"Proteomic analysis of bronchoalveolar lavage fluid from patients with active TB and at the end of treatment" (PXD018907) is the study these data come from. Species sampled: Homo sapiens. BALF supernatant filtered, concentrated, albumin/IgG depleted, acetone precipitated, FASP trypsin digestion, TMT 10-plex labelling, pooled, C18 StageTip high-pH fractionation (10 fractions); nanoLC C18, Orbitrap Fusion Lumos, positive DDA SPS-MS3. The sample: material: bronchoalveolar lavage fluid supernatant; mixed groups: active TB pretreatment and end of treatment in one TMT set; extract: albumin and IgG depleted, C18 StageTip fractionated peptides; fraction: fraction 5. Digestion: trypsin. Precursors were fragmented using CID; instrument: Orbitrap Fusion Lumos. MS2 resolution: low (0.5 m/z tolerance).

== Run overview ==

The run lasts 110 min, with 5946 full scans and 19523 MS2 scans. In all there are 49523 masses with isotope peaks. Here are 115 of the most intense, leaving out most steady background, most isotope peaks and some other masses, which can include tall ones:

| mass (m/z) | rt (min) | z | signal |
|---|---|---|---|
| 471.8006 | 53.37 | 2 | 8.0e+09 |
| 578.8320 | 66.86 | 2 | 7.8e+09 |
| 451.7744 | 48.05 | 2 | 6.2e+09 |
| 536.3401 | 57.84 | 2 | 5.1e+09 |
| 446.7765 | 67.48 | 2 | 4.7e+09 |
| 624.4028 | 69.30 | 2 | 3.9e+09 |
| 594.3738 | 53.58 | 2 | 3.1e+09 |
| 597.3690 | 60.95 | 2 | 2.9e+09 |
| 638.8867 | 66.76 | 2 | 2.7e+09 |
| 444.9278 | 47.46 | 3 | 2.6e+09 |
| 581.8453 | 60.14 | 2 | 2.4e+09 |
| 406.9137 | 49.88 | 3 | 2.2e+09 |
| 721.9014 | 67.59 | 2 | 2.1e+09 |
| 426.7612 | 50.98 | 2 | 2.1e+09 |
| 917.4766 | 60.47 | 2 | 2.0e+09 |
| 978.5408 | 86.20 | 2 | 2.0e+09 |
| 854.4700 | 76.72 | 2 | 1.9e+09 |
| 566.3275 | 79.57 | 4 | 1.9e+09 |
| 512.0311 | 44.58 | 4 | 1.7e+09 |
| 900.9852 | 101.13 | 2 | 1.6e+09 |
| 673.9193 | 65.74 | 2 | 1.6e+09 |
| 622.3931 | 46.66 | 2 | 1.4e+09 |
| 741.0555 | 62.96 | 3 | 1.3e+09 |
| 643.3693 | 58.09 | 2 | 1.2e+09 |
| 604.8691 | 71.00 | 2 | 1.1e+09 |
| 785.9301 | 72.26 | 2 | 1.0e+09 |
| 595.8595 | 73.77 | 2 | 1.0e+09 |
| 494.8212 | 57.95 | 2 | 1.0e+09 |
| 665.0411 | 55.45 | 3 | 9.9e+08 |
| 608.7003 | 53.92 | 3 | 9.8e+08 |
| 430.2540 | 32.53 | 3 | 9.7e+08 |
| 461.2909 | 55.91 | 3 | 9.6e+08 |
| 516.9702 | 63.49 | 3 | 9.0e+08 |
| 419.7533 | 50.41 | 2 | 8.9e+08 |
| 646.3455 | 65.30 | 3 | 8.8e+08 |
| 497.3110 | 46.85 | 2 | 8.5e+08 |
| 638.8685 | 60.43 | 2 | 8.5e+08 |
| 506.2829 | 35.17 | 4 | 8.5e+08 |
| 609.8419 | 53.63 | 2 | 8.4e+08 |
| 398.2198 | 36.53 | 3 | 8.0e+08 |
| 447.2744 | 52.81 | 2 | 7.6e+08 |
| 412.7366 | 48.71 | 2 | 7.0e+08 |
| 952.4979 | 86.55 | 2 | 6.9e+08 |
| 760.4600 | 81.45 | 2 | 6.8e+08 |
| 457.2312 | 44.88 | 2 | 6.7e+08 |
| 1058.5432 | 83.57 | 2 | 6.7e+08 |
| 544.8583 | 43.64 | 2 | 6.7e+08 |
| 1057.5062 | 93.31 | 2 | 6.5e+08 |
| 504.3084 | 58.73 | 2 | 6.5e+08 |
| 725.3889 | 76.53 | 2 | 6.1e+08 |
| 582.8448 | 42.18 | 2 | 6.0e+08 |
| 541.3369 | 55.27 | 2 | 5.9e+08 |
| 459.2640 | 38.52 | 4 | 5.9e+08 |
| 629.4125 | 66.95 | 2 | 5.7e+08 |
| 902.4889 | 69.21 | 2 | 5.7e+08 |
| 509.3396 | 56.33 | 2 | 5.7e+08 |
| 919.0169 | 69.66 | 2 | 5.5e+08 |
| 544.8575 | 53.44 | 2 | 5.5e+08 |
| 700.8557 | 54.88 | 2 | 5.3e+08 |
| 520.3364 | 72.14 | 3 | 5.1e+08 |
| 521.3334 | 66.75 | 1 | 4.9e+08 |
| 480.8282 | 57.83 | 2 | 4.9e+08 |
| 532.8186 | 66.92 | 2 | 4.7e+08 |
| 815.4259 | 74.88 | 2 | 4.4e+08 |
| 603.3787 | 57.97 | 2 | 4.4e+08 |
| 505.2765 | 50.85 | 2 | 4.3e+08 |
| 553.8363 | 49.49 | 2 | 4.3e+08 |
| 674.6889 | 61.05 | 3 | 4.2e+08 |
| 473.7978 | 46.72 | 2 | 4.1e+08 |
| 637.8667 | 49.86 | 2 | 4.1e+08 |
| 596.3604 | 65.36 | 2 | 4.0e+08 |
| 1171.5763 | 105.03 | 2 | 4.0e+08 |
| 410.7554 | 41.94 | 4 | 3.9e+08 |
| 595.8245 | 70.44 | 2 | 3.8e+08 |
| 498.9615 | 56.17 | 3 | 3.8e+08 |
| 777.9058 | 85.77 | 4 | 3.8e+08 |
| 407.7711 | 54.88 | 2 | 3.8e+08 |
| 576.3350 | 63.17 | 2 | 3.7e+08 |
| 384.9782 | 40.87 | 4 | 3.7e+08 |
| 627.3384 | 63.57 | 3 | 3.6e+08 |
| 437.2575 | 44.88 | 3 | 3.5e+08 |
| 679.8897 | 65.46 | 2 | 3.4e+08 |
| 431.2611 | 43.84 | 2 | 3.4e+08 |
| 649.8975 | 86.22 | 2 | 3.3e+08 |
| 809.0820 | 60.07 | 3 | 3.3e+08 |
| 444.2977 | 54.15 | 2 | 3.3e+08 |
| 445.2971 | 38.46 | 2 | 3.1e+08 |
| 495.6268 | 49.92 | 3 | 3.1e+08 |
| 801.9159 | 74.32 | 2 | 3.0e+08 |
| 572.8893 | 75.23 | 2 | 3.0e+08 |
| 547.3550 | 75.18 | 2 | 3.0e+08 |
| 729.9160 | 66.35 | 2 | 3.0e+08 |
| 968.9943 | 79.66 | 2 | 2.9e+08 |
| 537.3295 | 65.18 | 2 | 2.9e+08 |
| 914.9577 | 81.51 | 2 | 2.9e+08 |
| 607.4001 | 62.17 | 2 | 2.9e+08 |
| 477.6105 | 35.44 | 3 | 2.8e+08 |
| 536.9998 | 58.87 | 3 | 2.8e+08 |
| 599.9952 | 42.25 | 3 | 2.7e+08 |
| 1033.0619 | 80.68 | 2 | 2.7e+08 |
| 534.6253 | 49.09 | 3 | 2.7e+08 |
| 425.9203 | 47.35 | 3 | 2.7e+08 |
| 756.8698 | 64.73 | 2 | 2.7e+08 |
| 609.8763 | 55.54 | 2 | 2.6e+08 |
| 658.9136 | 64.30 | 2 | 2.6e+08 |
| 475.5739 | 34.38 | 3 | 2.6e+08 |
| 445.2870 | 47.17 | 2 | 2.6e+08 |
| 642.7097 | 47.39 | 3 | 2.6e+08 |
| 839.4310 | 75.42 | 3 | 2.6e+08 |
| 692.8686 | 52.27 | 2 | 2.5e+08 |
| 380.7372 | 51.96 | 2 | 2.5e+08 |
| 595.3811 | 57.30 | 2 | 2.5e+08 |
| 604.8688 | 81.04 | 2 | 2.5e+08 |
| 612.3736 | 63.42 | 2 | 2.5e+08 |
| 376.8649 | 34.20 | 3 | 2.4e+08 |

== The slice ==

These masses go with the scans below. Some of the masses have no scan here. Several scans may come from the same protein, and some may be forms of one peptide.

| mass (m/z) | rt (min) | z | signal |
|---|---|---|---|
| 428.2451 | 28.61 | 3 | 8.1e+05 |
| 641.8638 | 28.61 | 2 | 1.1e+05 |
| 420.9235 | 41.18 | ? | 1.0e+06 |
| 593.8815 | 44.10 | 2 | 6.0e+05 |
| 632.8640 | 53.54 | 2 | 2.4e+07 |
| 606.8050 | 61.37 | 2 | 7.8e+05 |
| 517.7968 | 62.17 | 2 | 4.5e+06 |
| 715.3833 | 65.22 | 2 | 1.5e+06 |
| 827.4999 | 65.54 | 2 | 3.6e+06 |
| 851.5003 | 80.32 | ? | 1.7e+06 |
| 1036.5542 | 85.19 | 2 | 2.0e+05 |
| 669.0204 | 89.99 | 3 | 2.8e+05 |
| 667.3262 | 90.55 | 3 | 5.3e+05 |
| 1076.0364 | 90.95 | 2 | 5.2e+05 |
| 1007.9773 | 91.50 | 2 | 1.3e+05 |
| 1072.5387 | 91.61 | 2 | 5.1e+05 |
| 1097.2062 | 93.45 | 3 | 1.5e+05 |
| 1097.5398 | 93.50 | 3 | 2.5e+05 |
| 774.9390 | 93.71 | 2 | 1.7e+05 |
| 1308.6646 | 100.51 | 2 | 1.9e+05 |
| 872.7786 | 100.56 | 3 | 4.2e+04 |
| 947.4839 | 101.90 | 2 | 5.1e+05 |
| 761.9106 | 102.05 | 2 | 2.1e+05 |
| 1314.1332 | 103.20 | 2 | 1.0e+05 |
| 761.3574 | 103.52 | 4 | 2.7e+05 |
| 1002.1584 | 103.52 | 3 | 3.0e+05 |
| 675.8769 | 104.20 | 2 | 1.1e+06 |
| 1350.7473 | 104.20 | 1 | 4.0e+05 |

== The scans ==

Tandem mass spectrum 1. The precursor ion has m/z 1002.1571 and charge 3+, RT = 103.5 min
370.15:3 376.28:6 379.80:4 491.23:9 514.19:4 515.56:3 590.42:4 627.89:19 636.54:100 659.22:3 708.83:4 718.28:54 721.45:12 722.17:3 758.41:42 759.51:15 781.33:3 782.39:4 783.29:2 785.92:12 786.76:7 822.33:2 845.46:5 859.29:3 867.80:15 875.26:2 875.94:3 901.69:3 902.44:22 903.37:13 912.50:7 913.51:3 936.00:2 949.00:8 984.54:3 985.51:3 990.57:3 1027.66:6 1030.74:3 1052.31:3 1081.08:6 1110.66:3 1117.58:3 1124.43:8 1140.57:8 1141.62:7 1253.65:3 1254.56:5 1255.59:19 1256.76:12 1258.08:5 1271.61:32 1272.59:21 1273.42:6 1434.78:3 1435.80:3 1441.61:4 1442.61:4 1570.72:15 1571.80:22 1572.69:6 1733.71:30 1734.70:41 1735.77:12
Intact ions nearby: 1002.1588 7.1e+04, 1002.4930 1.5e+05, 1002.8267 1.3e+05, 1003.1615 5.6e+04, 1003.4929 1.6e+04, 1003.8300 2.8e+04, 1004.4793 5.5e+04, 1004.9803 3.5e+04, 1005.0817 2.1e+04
Labelled peaks: 376.28 [y(1)] | 491.23 [y(2)] | 590.42 [y(3)] | 758.41 [y(5)] | 379.80 [y(5)++] | 845.46 [y(6)] | 902.44 [y(7)] | 1117.58 [y(9)] | 1271.61 [y(11)] | 636.54 [y(11)++] | 1434.78 [y(12)] | 718.28 [y(12)++] | 782.39 [y(13)++] | 912.50 [b(6)] | 1140.57 [b(8)] | 1255.59 [b(9)] | 1441.61 [b(10)] | 721.45 [b(10)++] | 1570.72 [b(11)] | 785.92 [b(11)++] | 1733.71 [b(12)] | 867.80 [b(12)++] | 1253.65 [y(11)-H2O] | 708.83 [y(12)-H2O++] | 781.33 [b(5)-H2O] | 759.51 [y(5) isotope] | 903.37 [y(7) isotope] | 913.51 [b(6) isotope] | 1141.62 [b(8) isotope] | 1256.76 [b(9) isotope] | 1272.59 [y(11) isotope] | 1435.80 [y(12) isotope] | 1442.61 [b(10) isotope]
First choice: (+229.16)-YSFDGLDLDWEYPGSQGSPAVDK(+229.16) (prob. 0.99)

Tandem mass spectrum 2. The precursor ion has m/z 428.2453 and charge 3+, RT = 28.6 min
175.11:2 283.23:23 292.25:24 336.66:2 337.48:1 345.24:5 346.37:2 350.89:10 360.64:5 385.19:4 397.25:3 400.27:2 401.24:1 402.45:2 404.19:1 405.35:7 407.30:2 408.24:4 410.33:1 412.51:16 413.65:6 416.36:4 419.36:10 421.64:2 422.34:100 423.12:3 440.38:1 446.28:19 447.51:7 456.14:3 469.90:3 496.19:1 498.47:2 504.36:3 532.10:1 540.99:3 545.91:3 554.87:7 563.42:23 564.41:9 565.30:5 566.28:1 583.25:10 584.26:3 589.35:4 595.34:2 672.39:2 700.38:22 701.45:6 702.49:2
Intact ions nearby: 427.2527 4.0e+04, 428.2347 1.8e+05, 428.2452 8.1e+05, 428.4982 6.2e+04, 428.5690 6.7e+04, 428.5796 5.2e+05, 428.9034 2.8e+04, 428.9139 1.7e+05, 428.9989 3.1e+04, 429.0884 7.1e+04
Labelled peaks: 345.24 [y(3)] | 446.28 [y(4)] | 583.25 [y(5)] | 292.25 [y(5)++] | 360.64 [y(6)++] | 563.42 [b(3)] | 700.38 [b(4)] | 350.89 [b(4)++] | 419.36 [b(5)++] | 469.90 [b(6)++] | 554.87 [b(8)++] | 283.23 [y(5)-H2O++] | 422.34 [prec-H2O+++] | 564.41 [b(3) isotope] | 584.26 [y(5) isotope] | 701.45 [b(4) isotope]
First choice: (+229.16)-GIYHHTGLR (prob. 0.99)

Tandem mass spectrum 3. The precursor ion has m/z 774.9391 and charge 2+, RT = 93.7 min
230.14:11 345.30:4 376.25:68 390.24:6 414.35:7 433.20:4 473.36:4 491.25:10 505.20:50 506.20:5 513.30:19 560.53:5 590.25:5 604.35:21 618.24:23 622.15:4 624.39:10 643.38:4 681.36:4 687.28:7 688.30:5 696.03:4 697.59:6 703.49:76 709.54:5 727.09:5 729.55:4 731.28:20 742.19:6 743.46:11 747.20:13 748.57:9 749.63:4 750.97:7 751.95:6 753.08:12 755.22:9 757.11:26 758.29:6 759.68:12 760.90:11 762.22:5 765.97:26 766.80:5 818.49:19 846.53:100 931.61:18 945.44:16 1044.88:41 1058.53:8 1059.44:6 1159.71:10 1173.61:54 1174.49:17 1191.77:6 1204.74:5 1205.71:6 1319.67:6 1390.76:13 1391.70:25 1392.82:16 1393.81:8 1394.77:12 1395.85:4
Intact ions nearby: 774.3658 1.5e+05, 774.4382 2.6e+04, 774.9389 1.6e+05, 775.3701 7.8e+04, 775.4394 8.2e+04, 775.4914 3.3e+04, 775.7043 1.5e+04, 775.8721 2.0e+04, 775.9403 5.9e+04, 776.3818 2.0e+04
Labelled peaks: 376.25 [y(1)] | 491.25 [y(2)] | 604.35 [y(3)] | 703.49 [y(4)] | 818.49 [y(5)] | 931.61 [y(6)] | 1044.88 [y(7)] | 1159.71 [y(8)] | 390.24 [b(1)] | 505.20 [b(2)] | 618.24 [b(3)] | 731.28 [b(4)] | 846.53 [b(5)] | 945.44 [b(6)] | 1058.53 [b(7)] | 1173.61 [b(8)] | 473.36 [y(2)-H2O] | 590.25 [a(3)] | 765.97 [prec-H2O++] | 506.20 [b(2) isotope] | 1059.44 [b(7) isotope] | 1174.49 [b(8) isotope]
First choice: (+229.16)-C(+57.02)DILDVLDK(+229.16) (prob. 0.99)

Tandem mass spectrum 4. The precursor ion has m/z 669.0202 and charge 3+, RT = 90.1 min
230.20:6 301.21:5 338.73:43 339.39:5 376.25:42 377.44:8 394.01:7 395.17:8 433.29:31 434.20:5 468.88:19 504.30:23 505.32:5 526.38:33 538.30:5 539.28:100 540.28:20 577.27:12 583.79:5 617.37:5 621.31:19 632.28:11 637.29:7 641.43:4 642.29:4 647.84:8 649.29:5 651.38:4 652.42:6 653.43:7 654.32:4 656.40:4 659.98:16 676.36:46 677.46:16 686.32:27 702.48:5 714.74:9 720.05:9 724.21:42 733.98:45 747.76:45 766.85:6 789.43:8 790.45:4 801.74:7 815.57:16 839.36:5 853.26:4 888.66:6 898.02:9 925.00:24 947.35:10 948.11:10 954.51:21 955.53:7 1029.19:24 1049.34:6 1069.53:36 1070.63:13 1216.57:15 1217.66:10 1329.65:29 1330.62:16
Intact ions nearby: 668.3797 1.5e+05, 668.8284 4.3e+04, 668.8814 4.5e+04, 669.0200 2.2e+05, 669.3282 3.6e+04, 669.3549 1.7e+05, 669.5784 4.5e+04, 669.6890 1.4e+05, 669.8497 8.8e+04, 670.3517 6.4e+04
Labelled peaks: 376.25 [y(1)] | 539.28 [y(2)] | 789.43 [y(4)] | 395.17 [y(4)++] | 526.38 [y(6)++] | 583.79 [y(7)++] | 714.74 [y(9)++] | 301.21 [b(1)] | 577.27 [b(3)] | 839.36 [b(5)] | 954.51 [b(6)] | 1069.53 [b(7)] | 1216.57 [b(8)] | 733.98 [b(10)++] | 815.57 [b(11)++] | 338.73 [y(3)++ or b(4)++] | 468.88 [y(5)++ or b(6)-H2O++] | 676.36 [y(3) or b(4)] | 1329.65 [y(8) or b(9)] | 377.44 [y(1) isotope] | 540.28 [y(2) isotope] | 790.45 [y(4) isotope] | 955.53 [b(6) isotope] | 1070.63 [b(7) isotope] | 1217.66 [b(8) isotope]
First choice: (+229.16)-AFEVYDDFLHYK(+229.16) (prob. 0.99)

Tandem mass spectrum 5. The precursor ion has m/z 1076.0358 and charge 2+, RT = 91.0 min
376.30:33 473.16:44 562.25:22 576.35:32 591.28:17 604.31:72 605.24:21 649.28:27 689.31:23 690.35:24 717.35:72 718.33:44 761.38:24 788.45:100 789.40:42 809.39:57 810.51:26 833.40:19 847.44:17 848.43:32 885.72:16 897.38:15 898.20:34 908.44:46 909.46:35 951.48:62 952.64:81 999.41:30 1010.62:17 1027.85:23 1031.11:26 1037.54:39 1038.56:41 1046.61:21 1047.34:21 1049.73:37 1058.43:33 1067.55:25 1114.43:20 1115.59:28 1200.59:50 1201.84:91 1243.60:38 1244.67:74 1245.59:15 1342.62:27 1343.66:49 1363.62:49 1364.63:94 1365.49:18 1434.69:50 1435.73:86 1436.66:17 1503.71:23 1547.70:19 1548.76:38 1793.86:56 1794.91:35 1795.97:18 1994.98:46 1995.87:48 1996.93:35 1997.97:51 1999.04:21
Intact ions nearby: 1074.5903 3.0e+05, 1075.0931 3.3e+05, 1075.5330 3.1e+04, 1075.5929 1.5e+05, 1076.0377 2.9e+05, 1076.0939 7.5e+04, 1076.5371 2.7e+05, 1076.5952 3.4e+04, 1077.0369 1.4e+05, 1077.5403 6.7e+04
Labelled peaks: 376.30 [y(1)] | 562.25 [y(2)] | 649.28 [y(3)] | 809.39 [y(4)] | 908.44 [y(5)] | 1037.54 [y(6)] | 1200.59 [y(7)] | 1363.62 [y(8)] | 1434.69 [y(9)] | 1547.70 [y(10)] | 897.38 [y(13)++] | 473.16 [b(3)] | 604.31 [b(4)] | 717.35 [b(5)] | 788.45 [b(6)] | 951.48 [b(7)] | 1114.43 [b(8)] | 1243.60 [b(9)] | 1342.62 [b(10)] | 689.31 [a(5)] | 605.24 [b(4) isotope] | 718.33 [b(5) isotope] | 789.40 [b(6) isotope] | 810.51 [y(4) isotope]
First choice: (+229.16)-EGGMLAYYEVC(+57.02)SWK(+229.16) (prob. 0.99)

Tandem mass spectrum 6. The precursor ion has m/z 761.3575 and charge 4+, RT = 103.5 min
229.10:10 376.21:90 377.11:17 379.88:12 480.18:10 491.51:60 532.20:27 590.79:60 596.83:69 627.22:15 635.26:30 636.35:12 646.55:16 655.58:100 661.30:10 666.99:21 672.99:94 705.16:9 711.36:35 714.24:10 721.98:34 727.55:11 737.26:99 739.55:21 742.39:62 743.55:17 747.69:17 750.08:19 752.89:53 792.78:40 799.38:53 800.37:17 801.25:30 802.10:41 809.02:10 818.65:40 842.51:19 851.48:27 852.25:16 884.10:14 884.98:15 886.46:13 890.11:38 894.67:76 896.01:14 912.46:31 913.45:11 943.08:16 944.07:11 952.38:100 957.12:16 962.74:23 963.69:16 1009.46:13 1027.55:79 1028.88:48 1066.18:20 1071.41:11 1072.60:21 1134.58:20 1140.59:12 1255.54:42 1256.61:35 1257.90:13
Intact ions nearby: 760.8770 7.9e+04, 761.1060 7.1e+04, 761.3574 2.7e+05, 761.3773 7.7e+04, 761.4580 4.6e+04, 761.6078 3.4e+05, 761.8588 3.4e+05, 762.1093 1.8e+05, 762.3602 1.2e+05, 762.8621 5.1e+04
Against scan 1, the neutral mass is about 37.95 Da heavier. Shared peaks include scan 1's b(6), b(8), b(9), y(1), y(2) and y(5)++. Moved by the same mass, divided by the ion's charge: that scan's b(12)++ to 886.46, y(13)++ to 801.25.
Labelled peaks: 376.21 [y(1)] | 491.51 [y(2)] | 661.30 [y(4)] | 379.88 [y(5)++] | 801.25 [y(13)++] | 894.67 [y(14)++] | 952.38 [y(15)++] | 1066.18 [y(17)++] | 480.18 [b(2)] | 627.22 [b(3)] | 742.39 [b(4)] | 799.38 [b(5)] | 912.46 [b(6)] | 1027.55 [b(7)] | 1140.59 [b(8)] | 1255.54 [b(9)] | 886.46 [b(12)++] | 1071.41 [b(16)++] | 943.08 [y(15)-H2O++] | 1009.46 [b(7)-H2O] | 377.11 [y(1) isotope] | 743.55 [b(4) isotope] | 800.37 [b(5) isotope] | 913.45 [b(6) isotope] | 1256.61 [b(9) isotope]
First choice: (+229.16)-YSFDGLDLDWEYPGSQGSPAVDK(+229.16), carrying a calcium ion in place of two protons (+37.947 Da) at an undetermined site (prob. 0.90)

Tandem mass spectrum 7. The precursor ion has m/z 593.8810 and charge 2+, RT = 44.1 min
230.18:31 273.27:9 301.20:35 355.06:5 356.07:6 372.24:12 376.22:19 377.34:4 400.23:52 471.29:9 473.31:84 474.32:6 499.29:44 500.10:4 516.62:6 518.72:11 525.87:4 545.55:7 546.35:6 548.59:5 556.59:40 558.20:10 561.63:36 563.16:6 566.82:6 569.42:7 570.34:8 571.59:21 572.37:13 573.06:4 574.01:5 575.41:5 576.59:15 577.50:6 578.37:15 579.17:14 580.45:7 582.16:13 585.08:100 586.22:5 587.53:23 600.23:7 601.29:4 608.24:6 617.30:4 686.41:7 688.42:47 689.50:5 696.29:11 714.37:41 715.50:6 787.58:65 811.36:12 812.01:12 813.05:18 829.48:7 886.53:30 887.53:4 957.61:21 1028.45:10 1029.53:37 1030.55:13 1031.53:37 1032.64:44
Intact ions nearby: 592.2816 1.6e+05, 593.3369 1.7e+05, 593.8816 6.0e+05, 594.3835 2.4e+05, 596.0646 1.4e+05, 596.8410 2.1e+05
Labelled peaks: 376.22 [y(1)] | 473.31 [y(2)] | 587.53 [y(3)] | 688.42 [y(4)] | 787.58 [y(5)] | 886.53 [y(6)] | 301.20 [b(1)] | 400.23 [b(2)] | 499.29 [b(3)] | 600.23 [b(4)] | 714.37 [b(5)] | 811.36 [b(6)] | 569.42 [y(3)-H2O] | 570.34 [y(3)-NH3] | 273.27 [a(1)] | 372.24 [a(2)] | 471.29 [a(3)] | 686.41 [a(5)] | 585.08 [prec-H2O++] | 377.34 [y(1) isotope] | 474.32 [y(2) isotope] | 500.10 [b(3) isotope] | 601.29 [b(4) isotope] | 689.50 [y(4) isotope] | 715.50 [b(5) isotope] | 887.53 [y(6) isotope]
First choice: (+229.16)-AVVTNPK(+229.16) (prob. 0.99)

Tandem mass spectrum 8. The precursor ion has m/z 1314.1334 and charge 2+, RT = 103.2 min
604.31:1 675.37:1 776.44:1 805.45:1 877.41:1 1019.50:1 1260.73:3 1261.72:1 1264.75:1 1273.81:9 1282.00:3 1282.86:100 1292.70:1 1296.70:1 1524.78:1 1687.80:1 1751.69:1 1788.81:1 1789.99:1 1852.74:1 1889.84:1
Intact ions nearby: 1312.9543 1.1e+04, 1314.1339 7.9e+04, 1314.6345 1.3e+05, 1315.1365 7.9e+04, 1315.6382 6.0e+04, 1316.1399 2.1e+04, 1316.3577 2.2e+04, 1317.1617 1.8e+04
Labelled peaks: 805.45 [y(7)] | 1019.50 [y(9)] | 604.31 [b(3)] | 675.37 [b(4)] | 776.44 [b(5)]
First choice: (+229.16)-SWTATTYM(+15.99)EYETLTLGDMIR (prob. 0.80); alternatively (+229.16)-SWTATTYMEYETLTLGDM(+15.99)IR (prob. 0.10)
These differ only in where the modification sits.

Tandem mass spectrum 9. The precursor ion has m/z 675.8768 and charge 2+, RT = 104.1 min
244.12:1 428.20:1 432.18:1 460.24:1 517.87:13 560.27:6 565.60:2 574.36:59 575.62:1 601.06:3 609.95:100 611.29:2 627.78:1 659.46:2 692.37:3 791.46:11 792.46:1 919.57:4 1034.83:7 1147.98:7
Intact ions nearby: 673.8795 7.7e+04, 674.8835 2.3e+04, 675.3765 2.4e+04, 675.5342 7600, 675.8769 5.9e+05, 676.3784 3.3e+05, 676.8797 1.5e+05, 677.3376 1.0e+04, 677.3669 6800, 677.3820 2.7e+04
Labelled peaks: 432.18 [y(4)] | 560.27 [y(5)] | 659.46 [y(6)] | 692.37 [b(4)] | 791.46 [b(5)] | 919.57 [b(6)] | 1034.83 [b(7)] | 460.24 [b(2)-H2O] | 792.46 [b(5) isotope]
First choice: (+229.16)-FTTLVQDLAN (prob. 0.90)

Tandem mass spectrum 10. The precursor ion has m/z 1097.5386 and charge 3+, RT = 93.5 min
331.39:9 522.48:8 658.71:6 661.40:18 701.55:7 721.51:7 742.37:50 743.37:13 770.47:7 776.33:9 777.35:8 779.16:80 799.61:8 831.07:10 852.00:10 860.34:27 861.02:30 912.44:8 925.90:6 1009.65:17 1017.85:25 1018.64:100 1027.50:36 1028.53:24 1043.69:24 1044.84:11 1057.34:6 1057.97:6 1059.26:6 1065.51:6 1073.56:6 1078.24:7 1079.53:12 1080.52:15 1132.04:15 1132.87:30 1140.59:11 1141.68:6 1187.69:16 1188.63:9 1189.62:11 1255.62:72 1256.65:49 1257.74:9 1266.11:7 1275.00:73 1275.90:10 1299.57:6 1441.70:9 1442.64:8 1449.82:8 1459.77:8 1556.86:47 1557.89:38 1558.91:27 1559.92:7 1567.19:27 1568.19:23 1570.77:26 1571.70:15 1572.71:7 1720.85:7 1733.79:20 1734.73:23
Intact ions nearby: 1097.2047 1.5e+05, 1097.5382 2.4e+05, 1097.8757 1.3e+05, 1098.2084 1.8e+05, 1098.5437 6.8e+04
Labelled peaks: 661.40 [y(3)] | 331.39 [y(3)++] | 776.33 [y(4)] | 1043.69 [y(7)] | 522.48 [y(7)++] | 1187.69 [y(9)] | 1459.77 [y(12)] | 1556.86 [y(13)] | 779.16 [y(13)++] | 860.34 [y(14)++] | 1017.85 [y(16)++] | 1132.04 [y(18)++] | 1189.62 [y(19)++] | 831.07 [y(20)+++] | 1275.00 [y(21)++] | 742.37 [b(4)] | 912.44 [b(6)] | 1027.50 [b(7)] | 1140.59 [b(8)] | 1255.62 [b(9)] | 1441.70 [b(10)] | 1570.77 [b(11)] | 1733.79 [b(12)] | 1080.52 [b(17)++] | 743.37 [b(4) isotope] | 1028.53 [b(7) isotope] | 1044.84 [y(7) isotope] | 1141.68 [b(8) isotope] | 1188.63 [y(9) isotope] | 1256.65 [b(9) isotope] | 1442.64 [b(10) isotope] | 1557.89 [y(13) isotope] | 1571.70 [b(11) isotope] | 1734.73 [b(12) isotope]
First choice: (+229.16)-YSFDGLDLDWEYPGSQGSPAVDK(+229.16)ER selected as M+1 (prob. 0.98)

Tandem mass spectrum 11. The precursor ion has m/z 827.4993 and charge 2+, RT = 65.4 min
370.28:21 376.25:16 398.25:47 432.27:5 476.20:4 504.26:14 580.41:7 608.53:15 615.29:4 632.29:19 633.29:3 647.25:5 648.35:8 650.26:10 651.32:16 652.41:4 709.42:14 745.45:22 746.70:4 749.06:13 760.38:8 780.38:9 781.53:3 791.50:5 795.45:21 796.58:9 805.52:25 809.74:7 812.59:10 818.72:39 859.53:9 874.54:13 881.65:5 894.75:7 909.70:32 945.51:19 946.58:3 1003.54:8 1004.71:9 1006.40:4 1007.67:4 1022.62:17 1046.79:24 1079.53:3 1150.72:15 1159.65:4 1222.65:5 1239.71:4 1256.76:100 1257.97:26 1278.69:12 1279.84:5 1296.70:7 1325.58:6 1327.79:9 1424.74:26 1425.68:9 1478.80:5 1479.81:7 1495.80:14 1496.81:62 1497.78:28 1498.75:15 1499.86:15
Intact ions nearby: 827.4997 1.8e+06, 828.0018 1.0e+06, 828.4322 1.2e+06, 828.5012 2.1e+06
Labelled peaks: 376.25 [y(1)] | 504.26 [y(2)] | 632.29 [y(3)] | 745.45 [y(4)] | 874.54 [y(5)] | 945.51 [y(6)] | 1046.79 [y(7)] | 1159.65 [y(8)] | 1256.76 [y(9)] | 1327.79 [y(10)] | 398.25 [b(2)] | 608.53 [b(4)] | 709.42 [b(5)] | 780.38 [b(6)] | 909.70 [b(7)] | 1022.62 [b(8)] | 1150.72 [b(9)] | 1278.69 [b(10)] | 615.29 [y(3)-NH3] | 1239.71 [y(9)-NH3] | 370.28 [a(2)] | 818.72 [prec-H2O++] | 633.29 [y(3) isotope] | 781.53 [b(6) isotope] | 946.58 [y(6) isotope] | 1279.84 [b(10) isotope]
First choice: (+229.16)-PAPLTAEIQQK(+229.16) (prob. 0.99)

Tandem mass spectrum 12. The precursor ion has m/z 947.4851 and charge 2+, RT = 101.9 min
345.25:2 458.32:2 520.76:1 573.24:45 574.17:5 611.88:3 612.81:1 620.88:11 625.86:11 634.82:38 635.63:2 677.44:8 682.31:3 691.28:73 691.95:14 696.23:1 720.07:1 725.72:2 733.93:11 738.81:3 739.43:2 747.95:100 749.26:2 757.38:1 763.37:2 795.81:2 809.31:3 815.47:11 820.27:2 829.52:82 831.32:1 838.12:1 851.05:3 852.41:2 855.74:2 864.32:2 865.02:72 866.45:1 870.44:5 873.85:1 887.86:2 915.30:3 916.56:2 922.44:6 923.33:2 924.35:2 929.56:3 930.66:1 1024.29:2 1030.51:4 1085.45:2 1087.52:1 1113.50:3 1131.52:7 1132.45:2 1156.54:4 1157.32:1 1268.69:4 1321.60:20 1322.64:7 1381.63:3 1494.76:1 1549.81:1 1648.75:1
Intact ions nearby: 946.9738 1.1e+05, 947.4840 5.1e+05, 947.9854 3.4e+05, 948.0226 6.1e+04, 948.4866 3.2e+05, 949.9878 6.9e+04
Labelled peaks: 763.37 [y(6)] | 1321.60 [y(11)] | 345.25 [b(1)] | 573.24 [b(3)] | 757.38 [b(5)] | 870.44 [b(6)] | 1030.51 [b(7)] | 1131.52 [b(8)] | 1268.69 [b(9)] | 634.82 [b(9)++] | 1381.63 [b(10)] | 691.28 [b(10)++] | 1494.76 [b(11)] | 747.95 [b(11)++] | 829.52 [b(12)++] | 865.02 [b(13)++] | 852.41 [b(6)-H2O] | 1113.50 [b(8)-H2O] | 625.86 [b(9)-H2O++] | 574.17 [b(3) isotope] | 1132.45 [b(8) isotope] | 1322.64 [y(11) isotope]
First choice: (+229.16)-DLDPSLC(+57.02)THLIYAF (prob. 0.99)

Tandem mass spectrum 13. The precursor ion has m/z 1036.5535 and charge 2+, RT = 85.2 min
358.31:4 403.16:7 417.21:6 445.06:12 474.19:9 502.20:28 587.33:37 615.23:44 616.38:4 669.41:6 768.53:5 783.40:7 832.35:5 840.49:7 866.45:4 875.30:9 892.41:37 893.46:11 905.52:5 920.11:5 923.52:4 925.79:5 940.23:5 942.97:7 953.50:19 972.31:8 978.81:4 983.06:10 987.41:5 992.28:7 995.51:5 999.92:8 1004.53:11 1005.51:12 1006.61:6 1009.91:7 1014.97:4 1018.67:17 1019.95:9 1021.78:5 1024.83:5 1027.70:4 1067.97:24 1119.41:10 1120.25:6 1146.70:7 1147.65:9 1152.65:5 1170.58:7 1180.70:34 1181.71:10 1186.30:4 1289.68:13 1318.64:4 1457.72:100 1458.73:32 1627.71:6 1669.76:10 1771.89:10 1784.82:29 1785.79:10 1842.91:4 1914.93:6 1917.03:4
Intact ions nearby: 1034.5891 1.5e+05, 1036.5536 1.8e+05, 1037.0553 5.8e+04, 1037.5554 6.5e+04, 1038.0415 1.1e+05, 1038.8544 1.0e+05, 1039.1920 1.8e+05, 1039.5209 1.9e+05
Labelled peaks: 403.16 [y(3)] | 892.41 [y(7)] | 1005.51 [y(8)] | 1119.41 [y(9)] | 1289.68 [y(11)] | 1457.72 [y(13)] | 1627.71 [y(15)] | 1771.89 [y(17)] | 358.31 [b(2)] | 445.06 [b(3)] | 502.20 [b(4)] | 615.23 [b(5)] | 783.40 [b(7)] | 840.49 [b(8)] | 953.50 [b(9)] | 1180.70 [b(11)] | 1669.76 [b(15)] | 1784.82 [b(16)] | 875.30 [y(7)-NH3] | 987.41 [y(8)-H2O] | 417.21 [a(3)] | 474.19 [a(4)] | 587.33 [a(5)] | 1152.65 [a(11)] | 1027.70 [prec-H2O++] | 616.38 [b(5) isotope] | 893.46 [y(7) isotope] | 1006.61 [y(8) isotope] | 1120.25 [y(9) isotope] | 1181.71 [b(11) isotope] | 1458.73 [y(13) isotope] | 1785.79 [b(16) isotope]
First choice: (+229.16)-AGSGIPAGINIPNYDDLR (prob. 0.99)

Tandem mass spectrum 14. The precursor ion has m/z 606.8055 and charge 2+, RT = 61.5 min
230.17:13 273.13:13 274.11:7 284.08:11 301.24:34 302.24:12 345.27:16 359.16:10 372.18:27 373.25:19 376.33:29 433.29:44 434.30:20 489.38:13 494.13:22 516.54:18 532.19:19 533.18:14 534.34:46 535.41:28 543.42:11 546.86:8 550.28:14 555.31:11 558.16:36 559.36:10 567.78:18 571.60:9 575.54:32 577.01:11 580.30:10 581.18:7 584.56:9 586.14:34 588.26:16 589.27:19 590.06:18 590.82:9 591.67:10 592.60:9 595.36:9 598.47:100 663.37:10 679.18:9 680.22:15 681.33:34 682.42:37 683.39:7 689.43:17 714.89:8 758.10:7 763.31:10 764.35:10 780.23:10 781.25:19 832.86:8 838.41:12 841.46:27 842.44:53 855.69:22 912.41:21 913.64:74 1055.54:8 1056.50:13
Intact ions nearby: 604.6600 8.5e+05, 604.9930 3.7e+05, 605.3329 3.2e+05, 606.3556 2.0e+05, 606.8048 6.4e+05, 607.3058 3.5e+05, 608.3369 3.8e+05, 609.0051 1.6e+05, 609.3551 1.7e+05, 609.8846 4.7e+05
Labelled peaks: 376.33 [y(1)] | 433.29 [y(2)] | 534.34 [y(3)] | 681.33 [y(4)] | 841.46 [y(5)] | 912.41 [y(6)] | 301.24 [b(2)] | 372.18 [b(3)] | 532.19 [b(4)] | 679.18 [b(5)] | 780.23 [b(6)] | 663.37 [y(4)-H2O] | 284.08 [b(2)-NH3] | 763.31 [b(6)-NH3] | 273.13 [a(2)]
First choice: NWAC(+57.02)FTGK(+229.16) (prob. 0.99)

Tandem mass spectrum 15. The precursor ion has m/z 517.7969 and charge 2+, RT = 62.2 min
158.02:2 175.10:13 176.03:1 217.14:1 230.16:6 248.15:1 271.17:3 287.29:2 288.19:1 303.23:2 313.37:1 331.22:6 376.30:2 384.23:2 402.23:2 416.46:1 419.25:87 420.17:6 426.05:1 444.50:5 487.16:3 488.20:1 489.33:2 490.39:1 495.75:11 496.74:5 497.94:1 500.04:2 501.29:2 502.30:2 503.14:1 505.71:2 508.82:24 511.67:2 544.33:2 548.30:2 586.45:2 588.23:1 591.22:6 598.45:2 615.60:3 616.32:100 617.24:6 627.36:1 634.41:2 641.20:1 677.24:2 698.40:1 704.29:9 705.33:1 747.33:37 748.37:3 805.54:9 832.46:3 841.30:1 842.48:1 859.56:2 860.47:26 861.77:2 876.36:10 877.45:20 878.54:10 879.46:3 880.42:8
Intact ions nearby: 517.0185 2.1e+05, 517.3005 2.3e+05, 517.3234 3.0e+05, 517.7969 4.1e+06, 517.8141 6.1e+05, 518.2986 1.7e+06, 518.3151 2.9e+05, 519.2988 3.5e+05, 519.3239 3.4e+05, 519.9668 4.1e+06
Labelled peaks: 175.10 [y(1)] | 419.25 [y(3)] | 591.22 [y(5)] | 704.29 [y(6)] | 331.22 [b(1)] | 501.29 [b(3)] | 616.32 [b(4)] | 747.33 [b(5)] | 860.47 [b(6)] | 271.17 [y(2)-NH3] | 402.23 [y(3)-NH3] | 832.46 [a(6)] | 508.82 [prec-H2O++] | 420.17 [y(3) isotope] | 617.24 [b(4) isotope] | 705.33 [y(6) isotope] | 748.37 [b(5) isotope]
First choice: (+229.16)-TLGDMIR (prob. 0.99)

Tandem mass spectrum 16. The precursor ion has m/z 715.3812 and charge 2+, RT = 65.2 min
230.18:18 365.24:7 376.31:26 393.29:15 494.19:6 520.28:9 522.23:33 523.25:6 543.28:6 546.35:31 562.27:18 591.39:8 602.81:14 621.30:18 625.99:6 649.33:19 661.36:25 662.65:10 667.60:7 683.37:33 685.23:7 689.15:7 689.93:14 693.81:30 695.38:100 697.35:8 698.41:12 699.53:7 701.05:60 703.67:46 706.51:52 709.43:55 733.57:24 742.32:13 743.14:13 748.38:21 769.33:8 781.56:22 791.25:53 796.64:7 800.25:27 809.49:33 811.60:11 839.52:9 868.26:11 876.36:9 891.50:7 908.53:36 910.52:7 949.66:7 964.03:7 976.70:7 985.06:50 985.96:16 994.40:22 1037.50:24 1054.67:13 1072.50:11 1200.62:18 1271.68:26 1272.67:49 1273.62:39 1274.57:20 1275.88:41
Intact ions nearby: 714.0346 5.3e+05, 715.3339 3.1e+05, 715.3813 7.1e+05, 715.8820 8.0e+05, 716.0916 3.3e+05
Against scan 5, the neutral mass is about 721.31 Da lighter. The peaks in common include that scan's y(1), y(2), y(3), y(4), y(5) and y(6). Shifted by that mass: scan 5's b(8) to 393.29 (b(1) here), b(9) to 522.23 (b(2) here), b(10) to 621.30 (b(3) here).
Labelled peaks: 376.31 [y(1)] | 562.27 [y(2)] | 649.33 [y(3)] | 809.49 [y(4)] | 908.53 [y(5)] | 1037.50 [y(6)] | 393.29 [b(1)] | 522.23 [b(2)] | 621.30 [b(3)] | 781.56 [b(4)] | 868.26 [b(5)] | 1054.67 [b(6)] | 891.50 [y(5)-NH3] | 365.24 [a(1)] | 494.19 [a(2)] | 706.51 [prec-H2O++] | 523.25 [b(2) isotope]
First choice: (+229.16)-YEVC(+57.02)SWK(+229.16) (prob. 0.99)

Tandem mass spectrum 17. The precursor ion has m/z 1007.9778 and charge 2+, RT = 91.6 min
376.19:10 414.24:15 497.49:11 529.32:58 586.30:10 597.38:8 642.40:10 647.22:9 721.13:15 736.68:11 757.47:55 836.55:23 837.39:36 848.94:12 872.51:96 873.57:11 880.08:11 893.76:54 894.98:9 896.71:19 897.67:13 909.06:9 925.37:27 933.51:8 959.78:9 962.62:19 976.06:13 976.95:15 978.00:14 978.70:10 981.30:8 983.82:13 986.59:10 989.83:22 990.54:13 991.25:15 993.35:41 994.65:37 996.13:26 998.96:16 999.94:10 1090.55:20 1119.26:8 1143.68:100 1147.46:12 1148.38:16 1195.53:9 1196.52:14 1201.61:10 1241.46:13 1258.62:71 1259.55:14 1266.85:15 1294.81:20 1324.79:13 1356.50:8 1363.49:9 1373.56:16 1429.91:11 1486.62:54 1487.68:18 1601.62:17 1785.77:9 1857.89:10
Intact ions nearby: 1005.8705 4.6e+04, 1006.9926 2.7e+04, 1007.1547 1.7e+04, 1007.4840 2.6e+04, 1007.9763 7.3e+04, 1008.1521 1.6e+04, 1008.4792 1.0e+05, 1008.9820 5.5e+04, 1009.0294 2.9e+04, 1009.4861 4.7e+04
Labelled peaks: 925.37 [y(8)] | 1143.68 [y(10)] | 1258.62 [y(11)] | 1373.56 [y(12)] | 1486.62 [y(13)] | 1601.62 [y(14)] | 414.24 [b(2)] | 529.32 [b(3)] | 642.40 [b(4)] | 757.47 [b(5)] | 872.51 [b(6)] | 1090.55 [b(8)] | 1147.46 [b(9)] | 1241.46 [y(11)-NH3] | 1356.50 [y(12)-NH3] | 998.96 [prec-H2O++] | 873.57 [b(6) isotope] | 1259.55 [y(11) isotope] | 1487.68 [y(13) isotope]
First choice: (+229.16)-ALDLDDFAGFSC(+57.02)NQGR (prob. 0.99)

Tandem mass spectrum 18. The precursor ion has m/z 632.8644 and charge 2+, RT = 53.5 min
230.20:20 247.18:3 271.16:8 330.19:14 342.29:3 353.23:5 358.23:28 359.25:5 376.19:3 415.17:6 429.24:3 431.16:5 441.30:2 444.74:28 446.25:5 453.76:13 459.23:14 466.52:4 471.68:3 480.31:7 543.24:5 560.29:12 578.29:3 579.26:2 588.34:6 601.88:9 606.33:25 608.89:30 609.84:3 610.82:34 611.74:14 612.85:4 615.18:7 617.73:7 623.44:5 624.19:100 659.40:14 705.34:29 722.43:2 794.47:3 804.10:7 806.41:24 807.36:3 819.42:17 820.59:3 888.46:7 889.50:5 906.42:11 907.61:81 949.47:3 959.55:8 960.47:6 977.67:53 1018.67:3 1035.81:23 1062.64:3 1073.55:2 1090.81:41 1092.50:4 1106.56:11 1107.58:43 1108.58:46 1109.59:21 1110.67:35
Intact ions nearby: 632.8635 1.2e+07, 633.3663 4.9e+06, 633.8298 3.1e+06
Labelled peaks: 359.25 [y(3)] | 446.25 [y(4)] | 560.29 [y(5)] | 659.40 [y(6)] | 806.41 [y(7)] | 907.61 [y(8)] | 358.23 [b(1)] | 459.23 [b(2)] | 606.33 [b(3)] | 705.34 [b(4)] | 819.42 [b(5)] | 906.42 [b(6)] | 977.67 [b(7)] | 271.16 [y(2)-NH3] | 342.29 [y(3)-NH3] | 429.24 [y(4)-NH3] | 543.24 [y(5)-NH3] | 441.30 [b(2)-H2O] | 588.34 [b(3)-H2O] | 888.46 [b(6)-H2O] | 959.55 [b(7)-H2O] | 1073.55 [b(8)-NH3] | 330.19 [a(1)] | 578.29 [a(3)] | 949.47 [a(7)] | 1062.64 [a(8)] | 624.19 [prec-H2O++] | 807.36 [y(7) isotope] | 820.59 [b(5) isotope]
First choice: (+229.16)-QTFVNSAIR (prob. 0.99)

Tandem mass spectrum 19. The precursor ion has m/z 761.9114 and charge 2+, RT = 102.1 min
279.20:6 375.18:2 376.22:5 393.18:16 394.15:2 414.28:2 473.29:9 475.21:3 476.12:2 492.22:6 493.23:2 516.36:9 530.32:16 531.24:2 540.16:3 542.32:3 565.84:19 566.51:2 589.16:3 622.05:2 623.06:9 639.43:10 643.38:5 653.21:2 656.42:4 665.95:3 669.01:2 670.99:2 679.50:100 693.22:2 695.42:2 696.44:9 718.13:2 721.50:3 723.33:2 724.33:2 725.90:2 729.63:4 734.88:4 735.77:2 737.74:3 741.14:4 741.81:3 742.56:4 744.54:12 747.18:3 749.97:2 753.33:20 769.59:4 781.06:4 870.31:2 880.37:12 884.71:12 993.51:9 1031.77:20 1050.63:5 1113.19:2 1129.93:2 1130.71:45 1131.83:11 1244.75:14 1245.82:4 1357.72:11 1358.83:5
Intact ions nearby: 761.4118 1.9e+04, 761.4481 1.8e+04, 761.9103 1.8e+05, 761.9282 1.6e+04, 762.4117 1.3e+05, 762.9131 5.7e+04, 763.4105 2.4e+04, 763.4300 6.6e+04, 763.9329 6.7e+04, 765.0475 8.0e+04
Labelled peaks: 279.20 [y(2)] | 393.18 [y(3)] | 492.22 [y(4)] | 414.28 [b(2)] | 542.32 [b(3)] | 656.42 [b(4)] | 769.59 [b(5)] | 884.71 [b(6)] | 1031.77 [b(7)] | 1130.71 [b(8)] | 1244.75 [b(9)] | 1357.72 [b(10)] | 376.22 [y(3)-NH3] | 475.21 [y(4)-NH3] | 639.43 [y(5) or b(4)-NH3] | 394.15 [y(3) isotope] | 493.23 [y(4) isotope] | 1131.83 [b(8) isotope] | 1245.82 [b(9) isotope] | 1358.83 [b(10) isotope]
First choice: (+229.16)-IAQNLDFVNLM(+15.99) (prob. 0.99)

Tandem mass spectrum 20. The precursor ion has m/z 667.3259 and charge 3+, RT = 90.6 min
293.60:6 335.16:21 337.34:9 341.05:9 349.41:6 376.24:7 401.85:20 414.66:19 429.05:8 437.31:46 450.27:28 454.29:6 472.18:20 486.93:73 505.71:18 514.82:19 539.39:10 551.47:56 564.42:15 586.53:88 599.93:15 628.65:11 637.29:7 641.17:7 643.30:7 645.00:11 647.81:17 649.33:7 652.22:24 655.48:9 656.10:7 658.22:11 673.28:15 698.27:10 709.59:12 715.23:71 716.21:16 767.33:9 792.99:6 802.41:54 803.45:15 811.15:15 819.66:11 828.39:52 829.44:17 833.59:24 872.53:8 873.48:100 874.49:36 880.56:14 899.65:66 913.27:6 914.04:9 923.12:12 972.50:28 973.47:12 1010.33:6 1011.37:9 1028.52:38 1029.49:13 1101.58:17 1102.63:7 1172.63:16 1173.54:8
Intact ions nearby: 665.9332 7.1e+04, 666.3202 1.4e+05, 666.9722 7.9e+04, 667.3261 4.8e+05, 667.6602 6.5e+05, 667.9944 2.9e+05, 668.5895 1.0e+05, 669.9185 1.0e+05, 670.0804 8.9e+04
Labelled peaks: 335.16 [y(2)] | 472.18 [y(3)] | 293.60 [y(4)++] | 715.23 [y(5)] | 828.39 [y(6)] | 414.66 [y(6)++] | 450.27 [y(7)++] | 1028.52 [y(8)] | 514.82 [y(8)++] | 564.42 [y(9)++] | 599.93 [y(10)++] | 792.99 [y(13)++] | 673.28 [b(3)] | 802.41 [b(4)] | 873.48 [b(5)] | 972.50 [b(6)] | 486.93 [b(6)++] | 1101.58 [b(7)] | 551.47 [b(7)++] | 1172.63 [b(8)] | 586.53 [b(8)++] | 643.30 [b(9)++] | 833.59 [b(12)++] | 454.29 [y(3)-H2O] | 698.27 [y(5)-NH3] | 437.31 [b(5)++ or y(11)-H2O+++] | 655.48 [y(11)-H2O++ or b(3)-H2O] | 716.21 [y(5) isotope] | 803.45 [b(4) isotope] | 829.44 [y(6) isotope] | 874.49 [b(5) isotope] | 973.47 [b(6) isotope] | 1029.49 [y(8) isotope] | 1102.63 [b(7) isotope] | 1173.54 [b(8) isotope]
First choice: (+229.16)-WAWEAVEALENHC(+57.02)R (prob. 0.99)

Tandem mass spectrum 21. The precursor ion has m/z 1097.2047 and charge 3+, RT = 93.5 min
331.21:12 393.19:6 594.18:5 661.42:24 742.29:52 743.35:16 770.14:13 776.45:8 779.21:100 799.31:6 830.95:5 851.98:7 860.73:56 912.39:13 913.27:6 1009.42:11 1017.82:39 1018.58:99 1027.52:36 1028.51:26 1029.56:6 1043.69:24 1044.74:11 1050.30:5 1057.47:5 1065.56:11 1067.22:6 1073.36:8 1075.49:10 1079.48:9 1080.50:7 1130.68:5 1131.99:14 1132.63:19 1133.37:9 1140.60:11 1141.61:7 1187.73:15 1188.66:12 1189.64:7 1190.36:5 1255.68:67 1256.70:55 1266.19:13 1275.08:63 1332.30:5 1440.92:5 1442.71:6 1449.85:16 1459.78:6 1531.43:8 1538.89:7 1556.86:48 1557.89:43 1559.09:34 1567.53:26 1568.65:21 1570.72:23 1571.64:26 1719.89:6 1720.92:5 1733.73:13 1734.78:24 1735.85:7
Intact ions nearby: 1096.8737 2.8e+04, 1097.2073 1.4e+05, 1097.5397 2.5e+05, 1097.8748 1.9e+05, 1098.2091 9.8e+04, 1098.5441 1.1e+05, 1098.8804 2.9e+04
Against scan 1, this peptide measures about 285.14 Da heavier. The peaks in common include that scan's b(6), b(8), b(9), b(11) and b(12). Moved by the same mass: that scan's y(1) to 661.42 (y(3) here), y(2) to 776.45 (y(4) here), y(5) to 1043.69 (y(7) here), y(6) to 1130.68 (y(8) here), y(7) to 1187.73 (y(9) here).
Labelled peaks: 661.42 [y(3)] | 331.21 [y(3)++] | 776.45 [y(4)] | 1043.69 [y(7)] | 1130.68 [y(8)] | 1187.73 [y(9)] | 1459.78 [y(12)] | 1556.86 [y(13)] | 779.21 [y(13)++] | 1719.89 [y(14)] | 860.73 [y(14)++] | 1017.82 [y(16)++] | 1075.49 [y(17)++] | 1131.99 [y(18)++] | 1275.08 [y(21)++] | 1332.30 [y(22)++] | 393.19 [b(1)] | 742.29 [b(4)] | 799.31 [b(5)] | 912.39 [b(6)] | 1027.52 [b(7)] | 1140.60 [b(8)] | 1255.68 [b(9)] | 1570.72 [b(11)] | 1733.73 [b(12)] | 1442.71 [y(12)-NH3] | 1538.89 [y(13)-H2O] | 770.14 [y(13)-H2O++] | 743.35 [b(4) isotope] | 913.27 [b(6) isotope] | 1028.51 [b(7) isotope] | 1044.74 [y(7) isotope] | 1141.61 [b(8) isotope] | 1188.66 [y(9) isotope] | 1256.70 [b(9) isotope] | 1557.89 [y(13) isotope] | 1571.64 [b(11) isotope] | 1720.92 [y(14) isotope]
First choice: (+229.16)-YSFDGLDLDWEYPGSQGSPAVDK(+229.16)ER (prob. 0.99)

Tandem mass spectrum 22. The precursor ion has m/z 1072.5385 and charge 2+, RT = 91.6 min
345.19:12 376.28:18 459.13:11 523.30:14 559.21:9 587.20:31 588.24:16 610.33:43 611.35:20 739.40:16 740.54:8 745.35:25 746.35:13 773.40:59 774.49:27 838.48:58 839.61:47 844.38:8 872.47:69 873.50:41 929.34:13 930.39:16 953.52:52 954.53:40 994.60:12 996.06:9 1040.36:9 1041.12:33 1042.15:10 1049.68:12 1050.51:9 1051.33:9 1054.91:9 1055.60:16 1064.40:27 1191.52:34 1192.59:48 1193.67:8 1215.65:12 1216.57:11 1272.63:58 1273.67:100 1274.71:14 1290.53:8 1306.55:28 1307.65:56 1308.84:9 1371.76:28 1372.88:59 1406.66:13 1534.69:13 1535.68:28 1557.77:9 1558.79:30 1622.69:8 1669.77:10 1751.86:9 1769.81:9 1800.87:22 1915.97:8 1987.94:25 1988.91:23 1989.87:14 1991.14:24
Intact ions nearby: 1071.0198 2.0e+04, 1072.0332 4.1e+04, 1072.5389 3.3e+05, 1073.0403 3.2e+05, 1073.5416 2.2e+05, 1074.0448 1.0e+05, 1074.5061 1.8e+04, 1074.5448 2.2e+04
Labelled peaks: 376.28 [y(1)] | 523.30 [y(2)] | 610.33 [y(3)] | 739.40 [y(4)] | 838.48 [y(5)] | 953.52 [y(6)] | 1215.65 [y(8)] | 1272.63 [y(9)] | 1371.76 [y(10)] | 1557.77 [y(11)] | 345.19 [b(1)] | 459.13 [b(2)] | 587.20 [b(3)] | 773.40 [b(4)] | 872.47 [b(5)] | 929.34 [b(6)] | 1191.52 [b(8)] | 1306.55 [b(9)] | 1534.69 [b(11)] | 1751.86 [b(13)-NH3] | 559.21 [a(3)] | 745.35 [a(4)] | 844.38 [a(5)] | 588.24 [b(3) isotope] | 611.35 [y(3) isotope] | 740.54 [y(4) isotope] | 774.49 [b(4) isotope] | 873.50 [b(5) isotope] | 954.53 [y(6) isotope] | 1216.57 [y(8) isotope]
First choice: (+229.16)-DNQWVGFDDVESFK(+229.16) (prob. 0.99)

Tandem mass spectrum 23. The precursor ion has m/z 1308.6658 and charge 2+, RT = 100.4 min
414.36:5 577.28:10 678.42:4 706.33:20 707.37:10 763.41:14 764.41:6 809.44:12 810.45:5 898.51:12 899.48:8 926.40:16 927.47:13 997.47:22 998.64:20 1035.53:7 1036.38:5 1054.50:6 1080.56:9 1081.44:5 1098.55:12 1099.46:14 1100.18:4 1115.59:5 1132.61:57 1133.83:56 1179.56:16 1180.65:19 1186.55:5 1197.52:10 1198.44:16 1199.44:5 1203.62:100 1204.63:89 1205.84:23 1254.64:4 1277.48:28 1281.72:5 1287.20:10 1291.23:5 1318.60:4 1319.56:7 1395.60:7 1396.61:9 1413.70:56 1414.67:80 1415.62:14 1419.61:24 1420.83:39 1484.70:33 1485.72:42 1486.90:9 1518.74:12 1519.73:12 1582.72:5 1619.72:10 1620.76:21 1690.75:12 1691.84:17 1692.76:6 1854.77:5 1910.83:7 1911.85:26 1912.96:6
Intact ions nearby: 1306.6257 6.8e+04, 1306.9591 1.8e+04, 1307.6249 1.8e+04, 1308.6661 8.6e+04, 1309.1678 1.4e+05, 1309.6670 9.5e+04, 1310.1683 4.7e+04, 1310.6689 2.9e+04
Labelled peaks: 809.44 [y(6)] | 1035.53 [y(8)] | 1132.61 [y(9)] | 1203.62 [y(10)] | 1318.60 [y(11)] | 1419.61 [y(12)] | 1518.74 [y(13)] | 1619.72 [y(14)] | 1690.75 [y(15)] | 1910.83 [y(17)] | 414.36 [b(2)] | 577.28 [b(3)] | 706.33 [b(4)] | 763.41 [b(5)] | 926.40 [b(6)] | 997.47 [b(7)] | 1098.55 [b(8)] | 1197.52 [b(9)] | 1413.70 [b(11)] | 1484.70 [b(12)] | 1115.59 [y(9)-NH3] | 1186.55 [y(10)-NH3] | 1080.56 [b(8)-H2O] | 1179.56 [b(9)-H2O] | 1395.60 [b(11)-H2O] | 678.42 [a(4)] | 898.51 [a(6)] | 707.37 [b(4) isotope] | 764.41 [b(5) isotope] | 1036.38 [y(8) isotope] | 1081.44 [b(8)-H2O isotope] | 1204.63 [y(10) isotope] | 1519.73 [y(13) isotope]
First choice: (+229.16)-ALYEGYATVTDAPPEC(+57.02)FLTLR (prob. 0.99)

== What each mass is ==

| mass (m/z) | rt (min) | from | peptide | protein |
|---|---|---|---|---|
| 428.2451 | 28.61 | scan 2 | (+229.16)-GIYHHTGLR | CTSC |
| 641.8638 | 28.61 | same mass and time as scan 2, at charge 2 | (+229.16)-GIYHHTGLR | CTSC |
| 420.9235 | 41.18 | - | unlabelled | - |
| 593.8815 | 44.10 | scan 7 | (+229.16)-AVVTNPK(+229.16) | TTR |
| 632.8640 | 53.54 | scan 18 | (+229.16)-QTFVNSAIR | CHIT1 |
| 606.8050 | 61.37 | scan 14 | NWAC(+57.02)FTGK(+229.16) | CTSC |
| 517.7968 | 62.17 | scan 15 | (+229.16)-TLGDMIR | CTSC |
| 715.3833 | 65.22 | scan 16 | (+229.16)-YEVC(+57.02)SWK(+229.16) | CHIT1 |
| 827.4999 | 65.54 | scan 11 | (+229.16)-PAPLTAEIQQK(+229.16) | CTSC |
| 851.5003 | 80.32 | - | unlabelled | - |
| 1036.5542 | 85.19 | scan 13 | (+229.16)-AGSGIPAGINIPNYDDLR | DPP3 |
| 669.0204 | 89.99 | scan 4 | (+229.16)-AFEVYDDFLHYK(+229.16) | CTSC |
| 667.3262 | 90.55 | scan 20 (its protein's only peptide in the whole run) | (+229.16)-WAWEAVEALENHC(+57.02)R | MAN1A1 (rests on one peptide) |
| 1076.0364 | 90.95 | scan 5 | (+229.16)-EGGMLAYYEVC(+57.02)SWK(+229.16) | CHIT1 |
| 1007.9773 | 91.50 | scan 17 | (+229.16)-ALDLDDFAGFSC(+57.02)NQGR | CHIT1 |
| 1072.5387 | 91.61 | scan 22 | (+229.16)-DNQWVGFDDVESFK(+229.16) | CHIT1 |
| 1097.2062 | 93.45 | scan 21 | (+229.16)-YSFDGLDLDWEYPGSQGSPAVDK(+229.16)ER | CHIT1 |
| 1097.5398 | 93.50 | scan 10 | (+229.16)-YSFDGLDLDWEYPGSQGSPAVDK(+229.16)ER selected as M+1 | CHIT1 |
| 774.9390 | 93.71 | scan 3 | (+229.16)-C(+57.02)DILDVLDK(+229.16) | YWHAE |
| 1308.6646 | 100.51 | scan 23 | (+229.16)-ALYEGYATVTDAPPEC(+57.02)FLTLR | DPP3 |
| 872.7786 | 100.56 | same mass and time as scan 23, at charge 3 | (+229.16)-ALYEGYATVTDAPPEC(+57.02)FLTLR | DPP3 |
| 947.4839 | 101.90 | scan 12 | (+229.16)-DLDPSLC(+57.02)THLIYAF | CHIT1 |
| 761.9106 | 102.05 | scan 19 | (+229.16)-IAQNLDFVNLM(+15.99) | CHIT1 |
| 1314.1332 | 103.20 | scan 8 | (+229.16)-SWTATTYM(+15.99)EYETLTLGDMIR (site uncertain) | CTSC |
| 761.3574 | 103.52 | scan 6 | (+229.16)-YSFDGLDLDWEYPGSQGSPAVDK(+229.16) and a calcium ion in place of two protons (+37.947 Da), position not fixed by the fragments | CHIT1 |
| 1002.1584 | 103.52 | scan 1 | (+229.16)-YSFDGLDLDWEYPGSQGSPAVDK(+229.16) | CHIT1 |
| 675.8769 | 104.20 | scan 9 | (+229.16)-FTTLVQDLAN | CHIT1 |
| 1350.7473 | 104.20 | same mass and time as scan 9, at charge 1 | (+229.16)-FTTLVQDLAN | CHIT1 |

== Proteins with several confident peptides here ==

- Scans 1, 5, 6, 9, 10, 12, 16, 17, 18, 19, 21 and 22: 10 peptides of Chitotriosidase-1 (CHIT1, Q13231). These scans cover residues 45-58, 117-125, 130-164, 200-210, 297-310, 328-341 and 359-374 of its 466 residues.
- Scans 2, 4, 8, 11, 14 and 15: 6 peptides of Dipeptidyl peptidase 1 (CTSC, P53634). These scans cover residues 133-140, 184-203, 217-227, 373-384 and 386-394 of its 463 residues.
- Scans 13 and 23: 2 peptides of Dipeptidyl peptidase 3 (DPP3, Q9NY33). These scans cover residues 382-399 and 639-659 of its 737 residues.